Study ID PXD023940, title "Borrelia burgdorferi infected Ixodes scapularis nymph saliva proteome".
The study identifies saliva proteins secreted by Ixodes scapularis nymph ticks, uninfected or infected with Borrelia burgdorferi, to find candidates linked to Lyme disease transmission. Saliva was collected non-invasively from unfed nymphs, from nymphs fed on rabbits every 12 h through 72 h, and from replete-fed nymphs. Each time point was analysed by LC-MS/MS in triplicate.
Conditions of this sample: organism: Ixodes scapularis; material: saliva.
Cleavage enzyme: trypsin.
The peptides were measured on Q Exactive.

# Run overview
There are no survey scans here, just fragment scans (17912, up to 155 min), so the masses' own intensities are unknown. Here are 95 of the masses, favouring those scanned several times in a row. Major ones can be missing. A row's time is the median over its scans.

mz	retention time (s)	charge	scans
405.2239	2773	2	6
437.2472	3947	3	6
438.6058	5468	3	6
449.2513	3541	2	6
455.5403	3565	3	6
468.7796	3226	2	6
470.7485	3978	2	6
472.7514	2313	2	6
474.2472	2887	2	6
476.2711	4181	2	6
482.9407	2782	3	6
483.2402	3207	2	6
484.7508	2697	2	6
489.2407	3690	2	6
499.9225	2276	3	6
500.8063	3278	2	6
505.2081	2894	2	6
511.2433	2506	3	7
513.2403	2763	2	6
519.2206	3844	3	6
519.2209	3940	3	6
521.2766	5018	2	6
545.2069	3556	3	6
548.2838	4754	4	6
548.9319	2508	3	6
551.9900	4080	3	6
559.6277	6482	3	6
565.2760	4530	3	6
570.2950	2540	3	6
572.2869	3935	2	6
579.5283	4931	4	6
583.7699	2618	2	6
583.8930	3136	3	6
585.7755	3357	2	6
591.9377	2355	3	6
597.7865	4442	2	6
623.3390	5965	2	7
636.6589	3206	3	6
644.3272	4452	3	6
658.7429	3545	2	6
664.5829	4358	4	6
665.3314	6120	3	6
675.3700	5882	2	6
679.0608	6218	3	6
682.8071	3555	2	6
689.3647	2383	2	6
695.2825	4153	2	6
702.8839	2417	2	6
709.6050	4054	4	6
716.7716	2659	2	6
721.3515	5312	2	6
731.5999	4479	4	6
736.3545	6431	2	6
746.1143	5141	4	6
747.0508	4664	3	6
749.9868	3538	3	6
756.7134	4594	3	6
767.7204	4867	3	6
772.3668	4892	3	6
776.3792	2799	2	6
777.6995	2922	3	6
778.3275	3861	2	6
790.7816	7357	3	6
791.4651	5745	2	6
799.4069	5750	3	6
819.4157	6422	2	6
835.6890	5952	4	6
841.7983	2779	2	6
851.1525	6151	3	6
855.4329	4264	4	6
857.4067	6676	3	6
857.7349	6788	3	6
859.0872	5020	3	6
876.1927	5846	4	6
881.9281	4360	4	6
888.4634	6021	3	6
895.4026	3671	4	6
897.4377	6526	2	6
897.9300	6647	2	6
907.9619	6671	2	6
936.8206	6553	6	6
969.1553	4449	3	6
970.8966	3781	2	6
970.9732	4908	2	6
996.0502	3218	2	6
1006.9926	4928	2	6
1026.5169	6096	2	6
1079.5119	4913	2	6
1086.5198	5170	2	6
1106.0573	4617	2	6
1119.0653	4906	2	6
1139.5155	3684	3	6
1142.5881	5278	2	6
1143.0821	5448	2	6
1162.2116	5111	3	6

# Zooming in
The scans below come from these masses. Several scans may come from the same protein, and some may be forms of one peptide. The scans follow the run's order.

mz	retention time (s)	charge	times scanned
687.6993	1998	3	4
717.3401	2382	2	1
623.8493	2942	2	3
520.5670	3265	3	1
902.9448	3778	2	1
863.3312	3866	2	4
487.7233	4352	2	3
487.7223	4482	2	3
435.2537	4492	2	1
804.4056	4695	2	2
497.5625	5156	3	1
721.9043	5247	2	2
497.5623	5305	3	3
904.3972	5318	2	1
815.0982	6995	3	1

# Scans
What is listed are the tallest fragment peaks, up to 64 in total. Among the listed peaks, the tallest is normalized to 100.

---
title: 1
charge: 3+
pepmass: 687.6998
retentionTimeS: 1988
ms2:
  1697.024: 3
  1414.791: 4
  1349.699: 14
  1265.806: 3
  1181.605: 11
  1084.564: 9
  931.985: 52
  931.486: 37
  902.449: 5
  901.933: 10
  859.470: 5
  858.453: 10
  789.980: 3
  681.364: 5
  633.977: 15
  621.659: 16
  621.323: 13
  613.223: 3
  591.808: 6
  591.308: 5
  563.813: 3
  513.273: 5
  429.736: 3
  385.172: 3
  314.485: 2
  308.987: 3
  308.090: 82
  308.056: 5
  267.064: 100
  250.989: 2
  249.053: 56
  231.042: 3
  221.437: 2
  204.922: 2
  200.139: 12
Ranked matches:
- AKPAESKPAPPEPEEEVKK 90%
From: Proteophosphoglycan, putative (8025798, B7P7K2)
Interpreted peaks: 931.985: y17²⁺ M+1, 931.486: y17²⁺, 621.659: y17³⁺ M+1, 1349.699: y12, 621.323: y17³⁺, 200.139: b2, 1181.605: y10, 858.453: y7, 1084.564: y9, 591.808: y10²⁺ M+1, 591.308: y10²⁺, 429.736: y7²⁺

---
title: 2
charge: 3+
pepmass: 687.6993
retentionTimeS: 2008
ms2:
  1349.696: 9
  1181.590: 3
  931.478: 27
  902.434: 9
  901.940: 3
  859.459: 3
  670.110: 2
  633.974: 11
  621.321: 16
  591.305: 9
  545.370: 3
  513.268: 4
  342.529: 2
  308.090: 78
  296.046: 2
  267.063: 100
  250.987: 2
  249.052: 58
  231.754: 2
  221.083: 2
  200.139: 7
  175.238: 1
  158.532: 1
The same precursor as scan 1 and at about the same time. Recurring here: scan 1's b2, y10²⁺, y12, y17²⁺ and y17³⁺.
Ranked matches:
- AKPAESKPAPPEPEEEVKK 60%
From: Proteophosphoglycan, putative (8025798, B7P7K2), if the peptide is right
Interpreted peaks: 931.478: y17²⁺, 621.321: y17³⁺, 1349.696: y12, 591.305: y10²⁺, 200.139: b2

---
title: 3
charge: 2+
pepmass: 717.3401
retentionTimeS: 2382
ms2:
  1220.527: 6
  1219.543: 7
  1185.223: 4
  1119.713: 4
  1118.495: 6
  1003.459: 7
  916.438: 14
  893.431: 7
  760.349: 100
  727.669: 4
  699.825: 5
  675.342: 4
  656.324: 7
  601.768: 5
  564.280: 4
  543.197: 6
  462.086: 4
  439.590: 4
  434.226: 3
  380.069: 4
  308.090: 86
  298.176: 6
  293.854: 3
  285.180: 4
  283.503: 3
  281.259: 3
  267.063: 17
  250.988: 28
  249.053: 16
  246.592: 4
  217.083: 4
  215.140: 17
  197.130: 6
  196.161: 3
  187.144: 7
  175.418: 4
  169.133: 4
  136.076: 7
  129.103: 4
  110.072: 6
Ranked matches:
- LTTDSGVPNDTDAK 90%
From: Salivary protein Salp9 (Salp9Pac, Q8MUP7)
Interpreted peaks: 760.349: y7, 215.140: b2, 916.438: y9, 656.324: b7-H2O, 187.144: a2, 1219.543: y12, 1118.495: y11, 197.130: b2-H2O, 298.176: b3-H2O, 601.768: y12-NH3²⁺, 129.103: y1-H2O, 217.083: int(TD), 434.226: y4

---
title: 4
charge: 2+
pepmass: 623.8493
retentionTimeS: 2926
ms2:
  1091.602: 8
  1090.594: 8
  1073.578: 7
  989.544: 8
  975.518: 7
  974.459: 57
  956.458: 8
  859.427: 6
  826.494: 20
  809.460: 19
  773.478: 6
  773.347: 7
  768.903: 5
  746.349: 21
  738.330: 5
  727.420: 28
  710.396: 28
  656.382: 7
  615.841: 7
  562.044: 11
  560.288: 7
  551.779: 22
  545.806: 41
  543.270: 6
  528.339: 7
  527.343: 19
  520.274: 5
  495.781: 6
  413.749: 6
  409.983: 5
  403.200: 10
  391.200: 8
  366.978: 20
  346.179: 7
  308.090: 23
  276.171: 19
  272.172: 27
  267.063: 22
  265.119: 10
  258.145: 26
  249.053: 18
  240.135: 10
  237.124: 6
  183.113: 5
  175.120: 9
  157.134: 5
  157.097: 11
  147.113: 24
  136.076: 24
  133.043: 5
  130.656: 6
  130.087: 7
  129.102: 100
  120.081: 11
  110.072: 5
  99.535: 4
Ranked matches: no confident match

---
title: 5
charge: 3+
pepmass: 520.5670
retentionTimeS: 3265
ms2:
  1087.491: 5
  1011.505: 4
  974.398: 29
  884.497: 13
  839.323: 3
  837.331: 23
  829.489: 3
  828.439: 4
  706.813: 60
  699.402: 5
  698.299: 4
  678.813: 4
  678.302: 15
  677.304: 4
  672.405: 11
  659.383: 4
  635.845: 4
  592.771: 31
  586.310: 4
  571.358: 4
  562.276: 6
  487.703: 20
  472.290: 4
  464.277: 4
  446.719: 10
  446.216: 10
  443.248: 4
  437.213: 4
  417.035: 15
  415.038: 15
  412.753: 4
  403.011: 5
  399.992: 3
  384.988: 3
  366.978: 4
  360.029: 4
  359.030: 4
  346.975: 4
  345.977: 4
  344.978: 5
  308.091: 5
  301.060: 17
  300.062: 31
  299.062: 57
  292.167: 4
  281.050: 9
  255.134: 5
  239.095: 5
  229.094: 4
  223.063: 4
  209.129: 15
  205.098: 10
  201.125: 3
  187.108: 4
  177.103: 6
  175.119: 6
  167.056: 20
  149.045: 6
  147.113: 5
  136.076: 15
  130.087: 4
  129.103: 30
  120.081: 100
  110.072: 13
Ranked matches:
- FGGNPLHC[+57.0215]DC[+57.0215]NLR 99%
From: Putative conserved secreted protein (A0A4D5RS57)
Interpreted peaks: 120.081: F immonium, 706.813: y12²⁺, 592.771: y9²⁺, 974.398: y7, 837.331: y6, 487.703: y7²⁺, 678.302: y11²⁺, 110.072: H immonium, 205.098: b2, 177.103: a2, 562.276: y4, 175.119: y1, 1087.491: y8, 698.299: y12-NH3²⁺, 677.304: y5, 229.094: int(GGN)

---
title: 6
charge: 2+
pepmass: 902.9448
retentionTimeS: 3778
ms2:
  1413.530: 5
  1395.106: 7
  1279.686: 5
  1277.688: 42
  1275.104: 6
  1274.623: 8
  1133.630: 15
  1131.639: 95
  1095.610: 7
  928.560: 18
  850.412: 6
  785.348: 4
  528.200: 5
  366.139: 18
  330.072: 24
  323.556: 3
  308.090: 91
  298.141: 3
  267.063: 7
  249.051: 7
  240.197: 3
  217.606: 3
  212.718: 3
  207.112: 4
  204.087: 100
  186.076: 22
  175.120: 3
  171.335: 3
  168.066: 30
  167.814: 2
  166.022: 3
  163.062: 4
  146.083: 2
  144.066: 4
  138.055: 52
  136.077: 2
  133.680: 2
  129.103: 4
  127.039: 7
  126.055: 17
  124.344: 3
Ranked matches: no reliable match

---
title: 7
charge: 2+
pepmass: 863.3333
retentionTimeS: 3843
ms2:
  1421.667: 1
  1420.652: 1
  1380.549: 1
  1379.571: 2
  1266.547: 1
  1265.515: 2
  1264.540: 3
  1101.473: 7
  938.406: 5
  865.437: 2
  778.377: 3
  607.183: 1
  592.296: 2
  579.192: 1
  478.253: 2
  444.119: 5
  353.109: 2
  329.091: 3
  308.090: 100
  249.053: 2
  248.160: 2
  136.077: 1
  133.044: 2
Ranked matches:
- EGC[+57.0215]DYYC[+57.0215]WNTETK 99%
From: Salivary protein Salp9 (Salp9Pac, Q8MUP7)
Interpreted peaks: 1101.473: y8, 938.406: y7, 444.119: b4-H2O, 778.377: y6, 329.091: b3-H2O, 1264.540: y9, 592.296: y5, 478.253: y4, 248.160: y2, 133.044: C(cam) immonium, 1379.571: y10, 136.077: Y immonium, 607.183: b5-H2O

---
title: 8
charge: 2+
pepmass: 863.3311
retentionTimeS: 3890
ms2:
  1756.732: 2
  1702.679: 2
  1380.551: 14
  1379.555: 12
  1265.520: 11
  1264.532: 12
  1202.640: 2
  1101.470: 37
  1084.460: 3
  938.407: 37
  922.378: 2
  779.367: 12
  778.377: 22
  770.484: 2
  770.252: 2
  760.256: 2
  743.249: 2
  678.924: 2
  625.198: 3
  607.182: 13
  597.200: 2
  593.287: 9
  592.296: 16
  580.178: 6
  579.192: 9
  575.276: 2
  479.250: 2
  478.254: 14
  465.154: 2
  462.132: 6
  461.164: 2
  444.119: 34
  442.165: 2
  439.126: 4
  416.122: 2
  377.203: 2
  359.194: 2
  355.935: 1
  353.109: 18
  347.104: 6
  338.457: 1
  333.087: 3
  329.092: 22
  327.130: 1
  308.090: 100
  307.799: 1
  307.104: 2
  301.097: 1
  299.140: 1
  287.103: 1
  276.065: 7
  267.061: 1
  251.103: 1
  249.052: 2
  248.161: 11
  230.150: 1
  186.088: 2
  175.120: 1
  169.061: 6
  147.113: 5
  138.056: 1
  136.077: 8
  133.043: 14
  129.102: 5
The same precursor as scan 7. The peaks in common include that scan's y2, y4, y5, y6, y7, y8, y9 and y10.
Ranked matches:
- EGC[+57.0215]DYYC[+57.0215]WNTETK 99%
From: Salivary protein Salp9 (Salp9Pac, Q8MUP7)
Interpreted peaks: 1101.470: y8, 938.407: y7, 444.119: b4-H2O, 329.092: b3-H2O, 778.377: y6, 592.296: y5, 478.254: y4, 133.043: C(cam) immonium, 1380.551: y10 M+1, 607.182: b5-H2O, 1379.555: y10, 1264.532: y9, 248.161: y2, 136.077: Y immonium, 276.065: int(C[+57.0215]D), 169.061: b2-H2O, 462.132: b4, 347.104: b3, 147.113: y1, 129.102: y1-H2O, 439.126: int(C[+57.0215]DY), 625.198: b5, 333.087: int(GC[+57.0215]D), 1084.460: y8-NH3, 575.276: y5-NH3, 377.203: y3, 359.194: y3-H2O, 770.252: b6-H2O, 597.200: a5, 442.165: int(DYY), 461.164: int(C[+57.0215]WN), 230.150: y2-H2O

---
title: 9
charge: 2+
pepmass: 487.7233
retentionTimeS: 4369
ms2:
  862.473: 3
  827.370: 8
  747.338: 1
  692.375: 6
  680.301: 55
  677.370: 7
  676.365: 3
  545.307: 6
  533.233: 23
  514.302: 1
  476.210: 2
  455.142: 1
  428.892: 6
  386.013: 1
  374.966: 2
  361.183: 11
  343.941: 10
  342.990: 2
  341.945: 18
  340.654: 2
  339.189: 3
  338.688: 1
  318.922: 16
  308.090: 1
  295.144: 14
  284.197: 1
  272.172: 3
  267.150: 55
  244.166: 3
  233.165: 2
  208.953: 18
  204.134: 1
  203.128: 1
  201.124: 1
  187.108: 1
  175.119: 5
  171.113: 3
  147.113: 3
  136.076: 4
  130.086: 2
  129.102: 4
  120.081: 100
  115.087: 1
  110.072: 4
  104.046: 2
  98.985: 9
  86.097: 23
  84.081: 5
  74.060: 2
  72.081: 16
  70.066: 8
Ranked matches:
- FFFGN[+0.9840]GER 99%
From: Salivary protein Salp9 (Salp9Pac, Q8MUP7) (or a close relative)
Interpreted peaks: 120.081: F immonium, 267.150: a2, 680.301: y6, 533.233: y5, 295.144: b2, 361.183: y3, 827.370: y7, 175.119: y1, 476.210: y4, 340.654: y6²⁺

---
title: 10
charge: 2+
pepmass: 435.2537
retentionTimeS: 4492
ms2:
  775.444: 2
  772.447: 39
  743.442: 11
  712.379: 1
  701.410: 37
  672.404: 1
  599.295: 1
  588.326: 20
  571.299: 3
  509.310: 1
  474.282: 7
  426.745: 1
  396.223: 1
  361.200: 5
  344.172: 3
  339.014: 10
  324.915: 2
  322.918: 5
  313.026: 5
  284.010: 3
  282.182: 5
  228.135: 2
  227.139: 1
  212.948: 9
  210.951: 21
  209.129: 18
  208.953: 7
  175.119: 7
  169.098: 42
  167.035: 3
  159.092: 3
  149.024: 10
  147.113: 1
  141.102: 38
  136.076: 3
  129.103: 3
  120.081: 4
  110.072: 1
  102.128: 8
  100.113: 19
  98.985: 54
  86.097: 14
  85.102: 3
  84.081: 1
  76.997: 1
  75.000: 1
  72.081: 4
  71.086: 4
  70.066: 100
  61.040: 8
Ranked matches:
- PALNLWR 99%
From: Putative conserved secreted protein (A0A4D5RS57)
Interpreted peaks: 70.066: P immonium, 169.098: b2, 772.447: y6, 141.102: a2, 701.410: y5, 588.326: y4, 86.097: L/I immonium, 175.119: y1, 474.282: y3, 361.200: y2, 282.182: b3, 344.172: y2-NH3, 571.299: y4-NH3, 159.092: W immonium, 228.135: int(LN), 509.310: b5, 396.223: b4, 426.745: prec-NH3²⁺

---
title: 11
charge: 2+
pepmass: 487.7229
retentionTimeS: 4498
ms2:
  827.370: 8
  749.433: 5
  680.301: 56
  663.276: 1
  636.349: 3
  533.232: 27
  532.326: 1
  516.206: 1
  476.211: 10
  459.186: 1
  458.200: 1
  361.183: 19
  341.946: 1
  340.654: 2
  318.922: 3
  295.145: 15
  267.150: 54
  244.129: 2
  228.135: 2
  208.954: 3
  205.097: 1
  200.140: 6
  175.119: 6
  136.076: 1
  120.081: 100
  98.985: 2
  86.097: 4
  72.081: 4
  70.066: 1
Same precursor as scan 9, but 2 min later. Shared peaks include that scan's b2, y1, y3, y4, y5, y6, y6²⁺ and y7.
Ranked matches:
- FFFGN[+0.9840]GER 99%
From: Salivary protein Salp9 (Salp9Pac, Q8MUP7) (or a close relative)
Interpreted peaks: 120.081: F immonium, 680.301: y6, 267.150: a2, 533.232: y5, 361.183: y3, 295.145: b2, 476.211: y4, 827.370: y7, 175.119: y1, 340.654: y6²⁺, 516.206: y5-NH3, 663.276: y6-NH3, 459.186: y4-NH3, 205.097: int(FG), 458.200: y4-H2O

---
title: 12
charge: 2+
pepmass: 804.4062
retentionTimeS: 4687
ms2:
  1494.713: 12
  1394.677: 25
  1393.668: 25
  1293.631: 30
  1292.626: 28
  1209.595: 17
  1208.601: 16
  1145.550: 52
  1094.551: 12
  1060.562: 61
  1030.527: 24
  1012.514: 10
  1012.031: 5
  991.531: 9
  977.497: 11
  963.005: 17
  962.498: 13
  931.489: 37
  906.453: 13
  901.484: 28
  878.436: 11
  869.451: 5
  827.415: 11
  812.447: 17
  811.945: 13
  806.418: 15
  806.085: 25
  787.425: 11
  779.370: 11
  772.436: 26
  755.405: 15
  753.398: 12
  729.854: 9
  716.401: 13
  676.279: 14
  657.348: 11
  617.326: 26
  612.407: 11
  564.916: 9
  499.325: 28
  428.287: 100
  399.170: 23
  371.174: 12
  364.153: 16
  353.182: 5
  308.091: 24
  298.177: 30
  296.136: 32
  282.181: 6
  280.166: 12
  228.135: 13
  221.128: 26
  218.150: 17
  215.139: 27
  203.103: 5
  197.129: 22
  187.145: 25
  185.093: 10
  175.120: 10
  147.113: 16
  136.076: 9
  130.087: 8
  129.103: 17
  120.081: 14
Ranked matches:
- ITTFDEEC[+57.0215]LAPLAK 99%
From: Putative conserved secreted protein (A0A4D5RS57)
Interpreted peaks: 428.287: y4, 1145.550: y10, 1293.631: y11 M+1, 298.177: b3-H2O, 901.484: y8, 1292.626: y11, 499.325: y5, 215.139: b2, 772.436: y7, 187.145: a2, 1394.677: y12 M+1, 1393.668: y12, 1030.527: y9, 197.129: b2-H2O, 129.103: y1-H2O, 218.150: y2, 147.113: y1, 364.153: int(TFD), 755.405: y7-NH3, 120.081: F immonium, 1494.713: y13, 612.407: y6, 185.093: int(TT-H2O), 1012.514: y9-H2O, 130.087: y1-NH3, 282.181: int(LAP), 203.103: int(TT)

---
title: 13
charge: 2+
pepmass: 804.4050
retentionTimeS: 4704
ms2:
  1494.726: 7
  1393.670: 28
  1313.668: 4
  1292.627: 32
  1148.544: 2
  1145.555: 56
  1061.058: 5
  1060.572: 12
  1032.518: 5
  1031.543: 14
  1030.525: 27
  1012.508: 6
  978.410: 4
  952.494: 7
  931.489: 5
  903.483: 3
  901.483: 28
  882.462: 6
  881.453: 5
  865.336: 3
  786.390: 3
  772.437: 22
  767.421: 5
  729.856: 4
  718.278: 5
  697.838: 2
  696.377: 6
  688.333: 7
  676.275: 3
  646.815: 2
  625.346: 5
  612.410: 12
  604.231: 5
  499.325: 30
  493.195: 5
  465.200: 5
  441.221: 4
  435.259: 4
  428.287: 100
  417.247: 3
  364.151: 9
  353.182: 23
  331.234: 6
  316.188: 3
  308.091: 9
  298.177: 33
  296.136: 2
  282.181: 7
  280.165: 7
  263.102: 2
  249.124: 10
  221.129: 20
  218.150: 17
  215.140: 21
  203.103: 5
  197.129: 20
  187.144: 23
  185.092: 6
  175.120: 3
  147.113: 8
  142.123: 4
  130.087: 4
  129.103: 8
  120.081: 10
The same precursor as scan 12 and at about the same time. Shared peaks include that scan's y6, y7, y8, y9, y10, y11, y12 and y13.
Ranked matches:
- ITTFDEEC[+57.0215]LAPLAK 99%
From: Putative conserved secreted protein (A0A4D5RS57)
Interpreted peaks: 428.287: y4, 1145.555: y10, 298.177: b3-H2O, 1292.627: y11, 499.325: y5, 901.483: y8, 1393.670: y12, 1030.525: y9, 187.144: a2, 772.437: y7, 215.140: b2, 197.129: b2-H2O, 221.129: int(TF-CO), 218.150: y2, 612.410: y6, 120.081: F immonium, 249.124: int(TF), 364.151: int(TFD), 147.113: y1, 129.103: y1-H2O, 282.181: int(LAP), 1494.726: y13, 688.333: y12-H2O²⁺, 331.234: y3, 185.092: int(TT-H2O), 1012.508: y9-H2O, 465.200: int(TTFD), 203.103: int(TT), 493.195: int(TFDE), 130.087: y1-NH3, 316.188: b3, 646.815: y11²⁺, 263.102: int(FD)

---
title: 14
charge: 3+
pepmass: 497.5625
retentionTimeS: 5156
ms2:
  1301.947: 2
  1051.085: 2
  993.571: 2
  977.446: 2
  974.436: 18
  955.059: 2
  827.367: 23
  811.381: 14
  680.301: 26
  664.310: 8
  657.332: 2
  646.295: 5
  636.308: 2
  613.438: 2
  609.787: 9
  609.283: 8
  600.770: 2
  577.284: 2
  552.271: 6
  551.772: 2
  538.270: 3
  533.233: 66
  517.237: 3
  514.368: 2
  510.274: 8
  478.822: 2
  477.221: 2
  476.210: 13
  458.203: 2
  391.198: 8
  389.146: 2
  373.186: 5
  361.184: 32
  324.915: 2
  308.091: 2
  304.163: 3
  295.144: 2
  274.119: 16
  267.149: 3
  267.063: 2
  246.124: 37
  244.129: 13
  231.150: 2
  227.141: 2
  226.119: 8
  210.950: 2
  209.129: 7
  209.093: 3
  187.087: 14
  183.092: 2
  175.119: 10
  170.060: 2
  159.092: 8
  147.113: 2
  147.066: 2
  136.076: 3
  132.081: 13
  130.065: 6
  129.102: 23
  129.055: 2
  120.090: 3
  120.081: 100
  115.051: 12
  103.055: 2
Compared with scan 9, the neutral mass is about 516.23 Da heavier. Shared peaks include scan 9's y1, y3, y4, y5, y6 and y7. Moved by the same mass: that scan's b2 to 811.381 (b6 here).
Ranked matches:
- SWDKFFFGN[+0.9840]GER 99%
From: Salivary protein Salp9 (Salp9Pac, Q8MUP7) (or a close relative)
Interpreted peaks: 120.081: F immonium, 533.233: y5, 246.124: a2, 361.184: y3, 680.301: y6, 827.367: y7, 974.436: y8, 274.119: b2, 811.381: b6, 244.129: int(DK), 476.210: y4, 175.119: y1, 609.787: y10²⁺ M+1, 609.283: y10²⁺, 391.198: int(DKF), 664.310: b5, 159.092: W immonium, 646.295: b5-H2O, 267.149: int(FF-CO), 538.270: int(DKFF), 517.237: b4, 304.163: y2, 295.144: int(FF), 551.772: y9²⁺, 600.770: y10-NH3²⁺, 458.203: y4-H2O, 389.146: b3

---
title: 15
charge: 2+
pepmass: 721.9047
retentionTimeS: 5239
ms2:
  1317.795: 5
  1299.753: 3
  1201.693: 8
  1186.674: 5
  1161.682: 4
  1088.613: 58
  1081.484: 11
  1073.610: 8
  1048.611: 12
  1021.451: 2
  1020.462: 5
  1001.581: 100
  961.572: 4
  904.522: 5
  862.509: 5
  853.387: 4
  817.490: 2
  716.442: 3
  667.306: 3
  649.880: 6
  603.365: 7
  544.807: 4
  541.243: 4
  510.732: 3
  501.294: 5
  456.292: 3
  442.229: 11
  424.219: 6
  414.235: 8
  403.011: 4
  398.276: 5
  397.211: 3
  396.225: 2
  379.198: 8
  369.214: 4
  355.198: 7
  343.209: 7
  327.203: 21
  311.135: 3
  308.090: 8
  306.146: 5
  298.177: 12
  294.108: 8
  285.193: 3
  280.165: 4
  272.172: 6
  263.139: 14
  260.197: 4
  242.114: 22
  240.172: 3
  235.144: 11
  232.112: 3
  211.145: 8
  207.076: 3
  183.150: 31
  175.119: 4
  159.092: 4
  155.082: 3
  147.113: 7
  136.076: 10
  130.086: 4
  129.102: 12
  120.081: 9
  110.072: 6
Ranked matches:
- SGPISPSTLFLAPR 99%
From: Proteophosphoglycan, putative (8025798, B7P7K2)
Interpreted peaks: 1001.581: y9, 1088.613: y10, 183.150: int(PI-CO), 242.114: b3, 327.203: a4, 298.177: int(PIS), 442.229: b5, 120.081: F immonium, 211.145: int(PI), 1201.693: y11, 414.235: a5, 355.198: b4, 343.209: y3, 603.365: y5, 272.172: y2, 424.219: b5-H2O, 649.880: y12²⁺, 501.294: y9²⁺, 904.522: y8, 280.165: int(PIS-H2O), 175.119: y1, 544.807: y10²⁺, 456.292: y4, 716.442: y6, 155.082: int(GP), 817.490: y7

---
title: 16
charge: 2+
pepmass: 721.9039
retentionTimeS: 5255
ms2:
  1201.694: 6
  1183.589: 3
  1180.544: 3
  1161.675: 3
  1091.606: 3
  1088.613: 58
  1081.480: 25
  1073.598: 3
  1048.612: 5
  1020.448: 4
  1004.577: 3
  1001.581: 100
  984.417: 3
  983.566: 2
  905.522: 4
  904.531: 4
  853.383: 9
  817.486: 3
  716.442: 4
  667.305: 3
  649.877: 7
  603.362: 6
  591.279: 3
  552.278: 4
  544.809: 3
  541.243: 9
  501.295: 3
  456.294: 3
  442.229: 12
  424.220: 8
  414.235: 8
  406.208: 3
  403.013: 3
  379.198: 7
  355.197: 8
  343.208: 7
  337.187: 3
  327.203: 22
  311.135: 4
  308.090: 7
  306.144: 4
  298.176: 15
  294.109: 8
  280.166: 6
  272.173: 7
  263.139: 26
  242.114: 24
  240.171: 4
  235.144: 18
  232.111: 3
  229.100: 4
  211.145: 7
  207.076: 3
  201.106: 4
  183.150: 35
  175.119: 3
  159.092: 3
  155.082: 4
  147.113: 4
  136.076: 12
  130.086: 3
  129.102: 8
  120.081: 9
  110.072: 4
Same precursor as scan 15 and at about the same time. Recurring here: that scan's y7, y8, y9, y9²⁺, y10, y10²⁺, y11 and y12²⁺.
Ranked matches:
- SGPISPSTLFLAPR 99%
From: Proteophosphoglycan, putative (8025798, B7P7K2)
Interpreted peaks: 1001.581: y9, 1088.613: y10, 183.150: int(PI-CO), 242.114: b3, 327.203: a4, 298.176: int(PIS), 442.229: b5, 120.081: F immonium, 355.197: b4, 414.235: a5, 424.220: b5-H2O, 211.145: int(PI), 343.208: y3, 272.173: y2, 649.877: y12²⁺, 603.362: y5, 280.166: int(PIS-H2O), 1201.694: y11, 904.531: y8, 155.082: int(GP), 716.442: y6, 175.119: y1, 544.809: y10²⁺, 456.294: y4, 501.295: y9²⁺, 337.187: b4-H2O, 817.486: y7, 983.566: y9-H2O

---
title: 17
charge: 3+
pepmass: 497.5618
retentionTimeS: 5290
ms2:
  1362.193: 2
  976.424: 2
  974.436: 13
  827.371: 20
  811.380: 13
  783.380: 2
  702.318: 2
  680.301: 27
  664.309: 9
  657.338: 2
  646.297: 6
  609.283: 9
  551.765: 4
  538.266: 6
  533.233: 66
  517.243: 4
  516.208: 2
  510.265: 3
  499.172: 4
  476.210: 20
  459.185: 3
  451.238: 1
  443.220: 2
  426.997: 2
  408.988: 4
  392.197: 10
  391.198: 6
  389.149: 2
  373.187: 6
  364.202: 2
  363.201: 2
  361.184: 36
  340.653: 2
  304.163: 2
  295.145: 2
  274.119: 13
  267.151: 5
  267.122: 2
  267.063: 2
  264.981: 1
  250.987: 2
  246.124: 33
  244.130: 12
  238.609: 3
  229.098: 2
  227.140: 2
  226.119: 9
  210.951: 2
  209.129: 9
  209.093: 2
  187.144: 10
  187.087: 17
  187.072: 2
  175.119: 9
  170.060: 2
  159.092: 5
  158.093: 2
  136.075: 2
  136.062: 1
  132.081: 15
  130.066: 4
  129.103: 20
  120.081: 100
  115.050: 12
Same precursor as scan 14, but 2 min later. Recurring here: that scan's y3, y4, y5, y6, y7, y8, y9²⁺ and y10²⁺.
Ranked matches:
- SWDKFFFGN[+0.9840]GER 99%
From: Salivary protein Salp9 (Salp9Pac, Q8MUP7) (or a close relative)
Interpreted peaks: 120.081: F immonium, 533.233: y5, 361.184: y3, 246.124: a2, 680.301: y6, 827.371: y7, 476.210: y4, 811.380: b6, 974.436: y8, 274.119: b2, 244.130: int(DK), 664.309: b5, 609.283: y10²⁺, 175.119: y1, 646.297: b5-H2O, 391.198: int(DKF), 538.266: int(DKFF), 267.151: int(FF-CO), 159.092: W immonium, 517.243: b4, 551.765: y9²⁺, 238.609: y4²⁺, 459.185: y4-NH3, 783.380: a6, 295.145: int(FF), 516.208: y5-NH3, 187.072: int(GE), 158.093: y1-NH3, 389.149: b3, 304.163: y2, 267.122: y5²⁺, 702.318: y11²⁺, 340.653: y6²⁺

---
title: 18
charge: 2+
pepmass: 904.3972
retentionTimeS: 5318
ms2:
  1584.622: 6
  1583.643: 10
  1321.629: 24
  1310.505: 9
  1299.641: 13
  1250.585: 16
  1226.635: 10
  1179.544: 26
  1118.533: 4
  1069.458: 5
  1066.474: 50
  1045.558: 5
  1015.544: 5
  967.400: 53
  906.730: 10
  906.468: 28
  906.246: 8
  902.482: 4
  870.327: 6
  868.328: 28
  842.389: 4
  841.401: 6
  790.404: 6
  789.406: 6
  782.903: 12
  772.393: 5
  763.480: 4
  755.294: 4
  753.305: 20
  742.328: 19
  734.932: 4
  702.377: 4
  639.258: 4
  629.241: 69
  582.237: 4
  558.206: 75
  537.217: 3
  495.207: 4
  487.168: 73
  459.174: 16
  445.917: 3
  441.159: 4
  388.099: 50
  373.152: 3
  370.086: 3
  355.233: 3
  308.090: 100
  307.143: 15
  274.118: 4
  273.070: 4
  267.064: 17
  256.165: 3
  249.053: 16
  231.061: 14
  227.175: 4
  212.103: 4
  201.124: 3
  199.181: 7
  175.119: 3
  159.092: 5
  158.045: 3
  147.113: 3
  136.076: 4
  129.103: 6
Ranked matches:
- [+27.9949]-DDDIAALVVDNGSGMC[+57.0215]K 85%
From: a variant or close relative of Putative actin (A0A4D5RXR0)
Interpreted peaks: 558.206: b5, 487.168: b4, 629.241: b6, 967.400: y9, 1066.474: y10, 868.328: y8, 1179.544: y11, 1321.629: y13, 753.305: y7, 742.328: b7, 459.174: a4, 1250.585: y12, 307.143: y2, 231.061: a2, 841.401: b8, 129.103: y1-H2O, 582.237: y5, 639.258: y6, 495.207: y4, 256.165: int(IAA), 355.233: int(AALV), 147.113: y1

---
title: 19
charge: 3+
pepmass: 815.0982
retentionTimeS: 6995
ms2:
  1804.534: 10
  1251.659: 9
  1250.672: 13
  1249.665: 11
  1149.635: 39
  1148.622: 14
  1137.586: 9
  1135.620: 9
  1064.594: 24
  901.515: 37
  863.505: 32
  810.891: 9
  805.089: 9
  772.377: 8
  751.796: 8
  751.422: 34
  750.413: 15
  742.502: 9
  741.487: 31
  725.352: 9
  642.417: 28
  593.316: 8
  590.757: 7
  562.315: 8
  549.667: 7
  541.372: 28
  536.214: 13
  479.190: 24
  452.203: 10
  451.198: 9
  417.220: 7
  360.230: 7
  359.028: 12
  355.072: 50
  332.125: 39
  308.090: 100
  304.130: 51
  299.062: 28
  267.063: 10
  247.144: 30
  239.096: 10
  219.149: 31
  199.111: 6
Ranked matches:
- FVLSYPTSWLNAYC[+57.0215]VTPLALK 99%
From: Putative conserved secreted protein (A0A4D5RS57)
Interpreted peaks: 901.515: y8, 741.487: y7, 219.149: a2, 247.144: b2, 642.417: y6, 541.372: y5, 1064.594: y9, 1148.622: y20²⁺, 1250.672: y11 M+1, 1249.665: y11, 1135.620: y10, 360.230: b3

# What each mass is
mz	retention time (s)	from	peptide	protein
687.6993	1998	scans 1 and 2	AKPAESKPAPPEPEEEVKK	Proteophosphoglycan, putative (B7P7K2)
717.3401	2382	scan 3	LTTDSGVPNDTDAK	Salp9Pac
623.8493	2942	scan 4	unlabelled	-
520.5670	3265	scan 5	FGGNPLHC[+57.0215]DC[+57.0215]NLR	Putative conserved secreted protein (A0A4D5RS57)
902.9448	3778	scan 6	unlabelled	-
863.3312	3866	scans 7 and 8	EGC[+57.0215]DYYC[+57.0215]WNTETK	Salp9Pac
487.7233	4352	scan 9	FFFGN[+0.9840]GER	Salp9Pac (or a close relative)
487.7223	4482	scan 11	FFFGN[+0.9840]GER	Salp9Pac (or a close relative)
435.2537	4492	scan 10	PALNLWR	Putative conserved secreted protein (A0A4D5RS57)
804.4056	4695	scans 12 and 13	ITTFDEEC[+57.0215]LAPLAK	Putative conserved secreted protein (A0A4D5RS57)
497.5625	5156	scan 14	SWDKFFFGN[+0.9840]GER	Salp9Pac (or a close relative)
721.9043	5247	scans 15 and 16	SGPISPSTLFLAPR	Proteophosphoglycan, putative (B7P7K2)
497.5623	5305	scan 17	SWDKFFFGN[+0.9840]GER	Salp9Pac (or a close relative)
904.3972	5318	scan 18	[+27.9949]-DDDIAALVVDNGSGMC[+57.0215]K	a variant or close relative of Putative actin (A0A4D5RXR0)
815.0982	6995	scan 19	FVLSYPTSWLNAYC[+57.0215]VTPLALK	Putative conserved secreted protein (A0A4D5RS57)

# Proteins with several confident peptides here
- Scans 1, 15 and 16: 2 peptides of Proteophosphoglycan, putative (8025798, B7P7K2). These scans cover residues 59-91 of its 214 residues. Scan 2 may belong here too.
- Scans 3, 7, 8, 9, 11, 14 and 17: 4 peptides of Salivary protein Salp9 (Salp9Pac, Q8MUP7). These scans cover residues 37-61 and 79-92 of its 102 residues. 2 of the peptides could also come from a close relative.
- Scans 5, 10, 12, 13 and 19: 4 peptides of Putative conserved secreted protein (A0A4D5RS57). These scans cover residues 202-208, 240-253 and 261-294 of its 314 residues.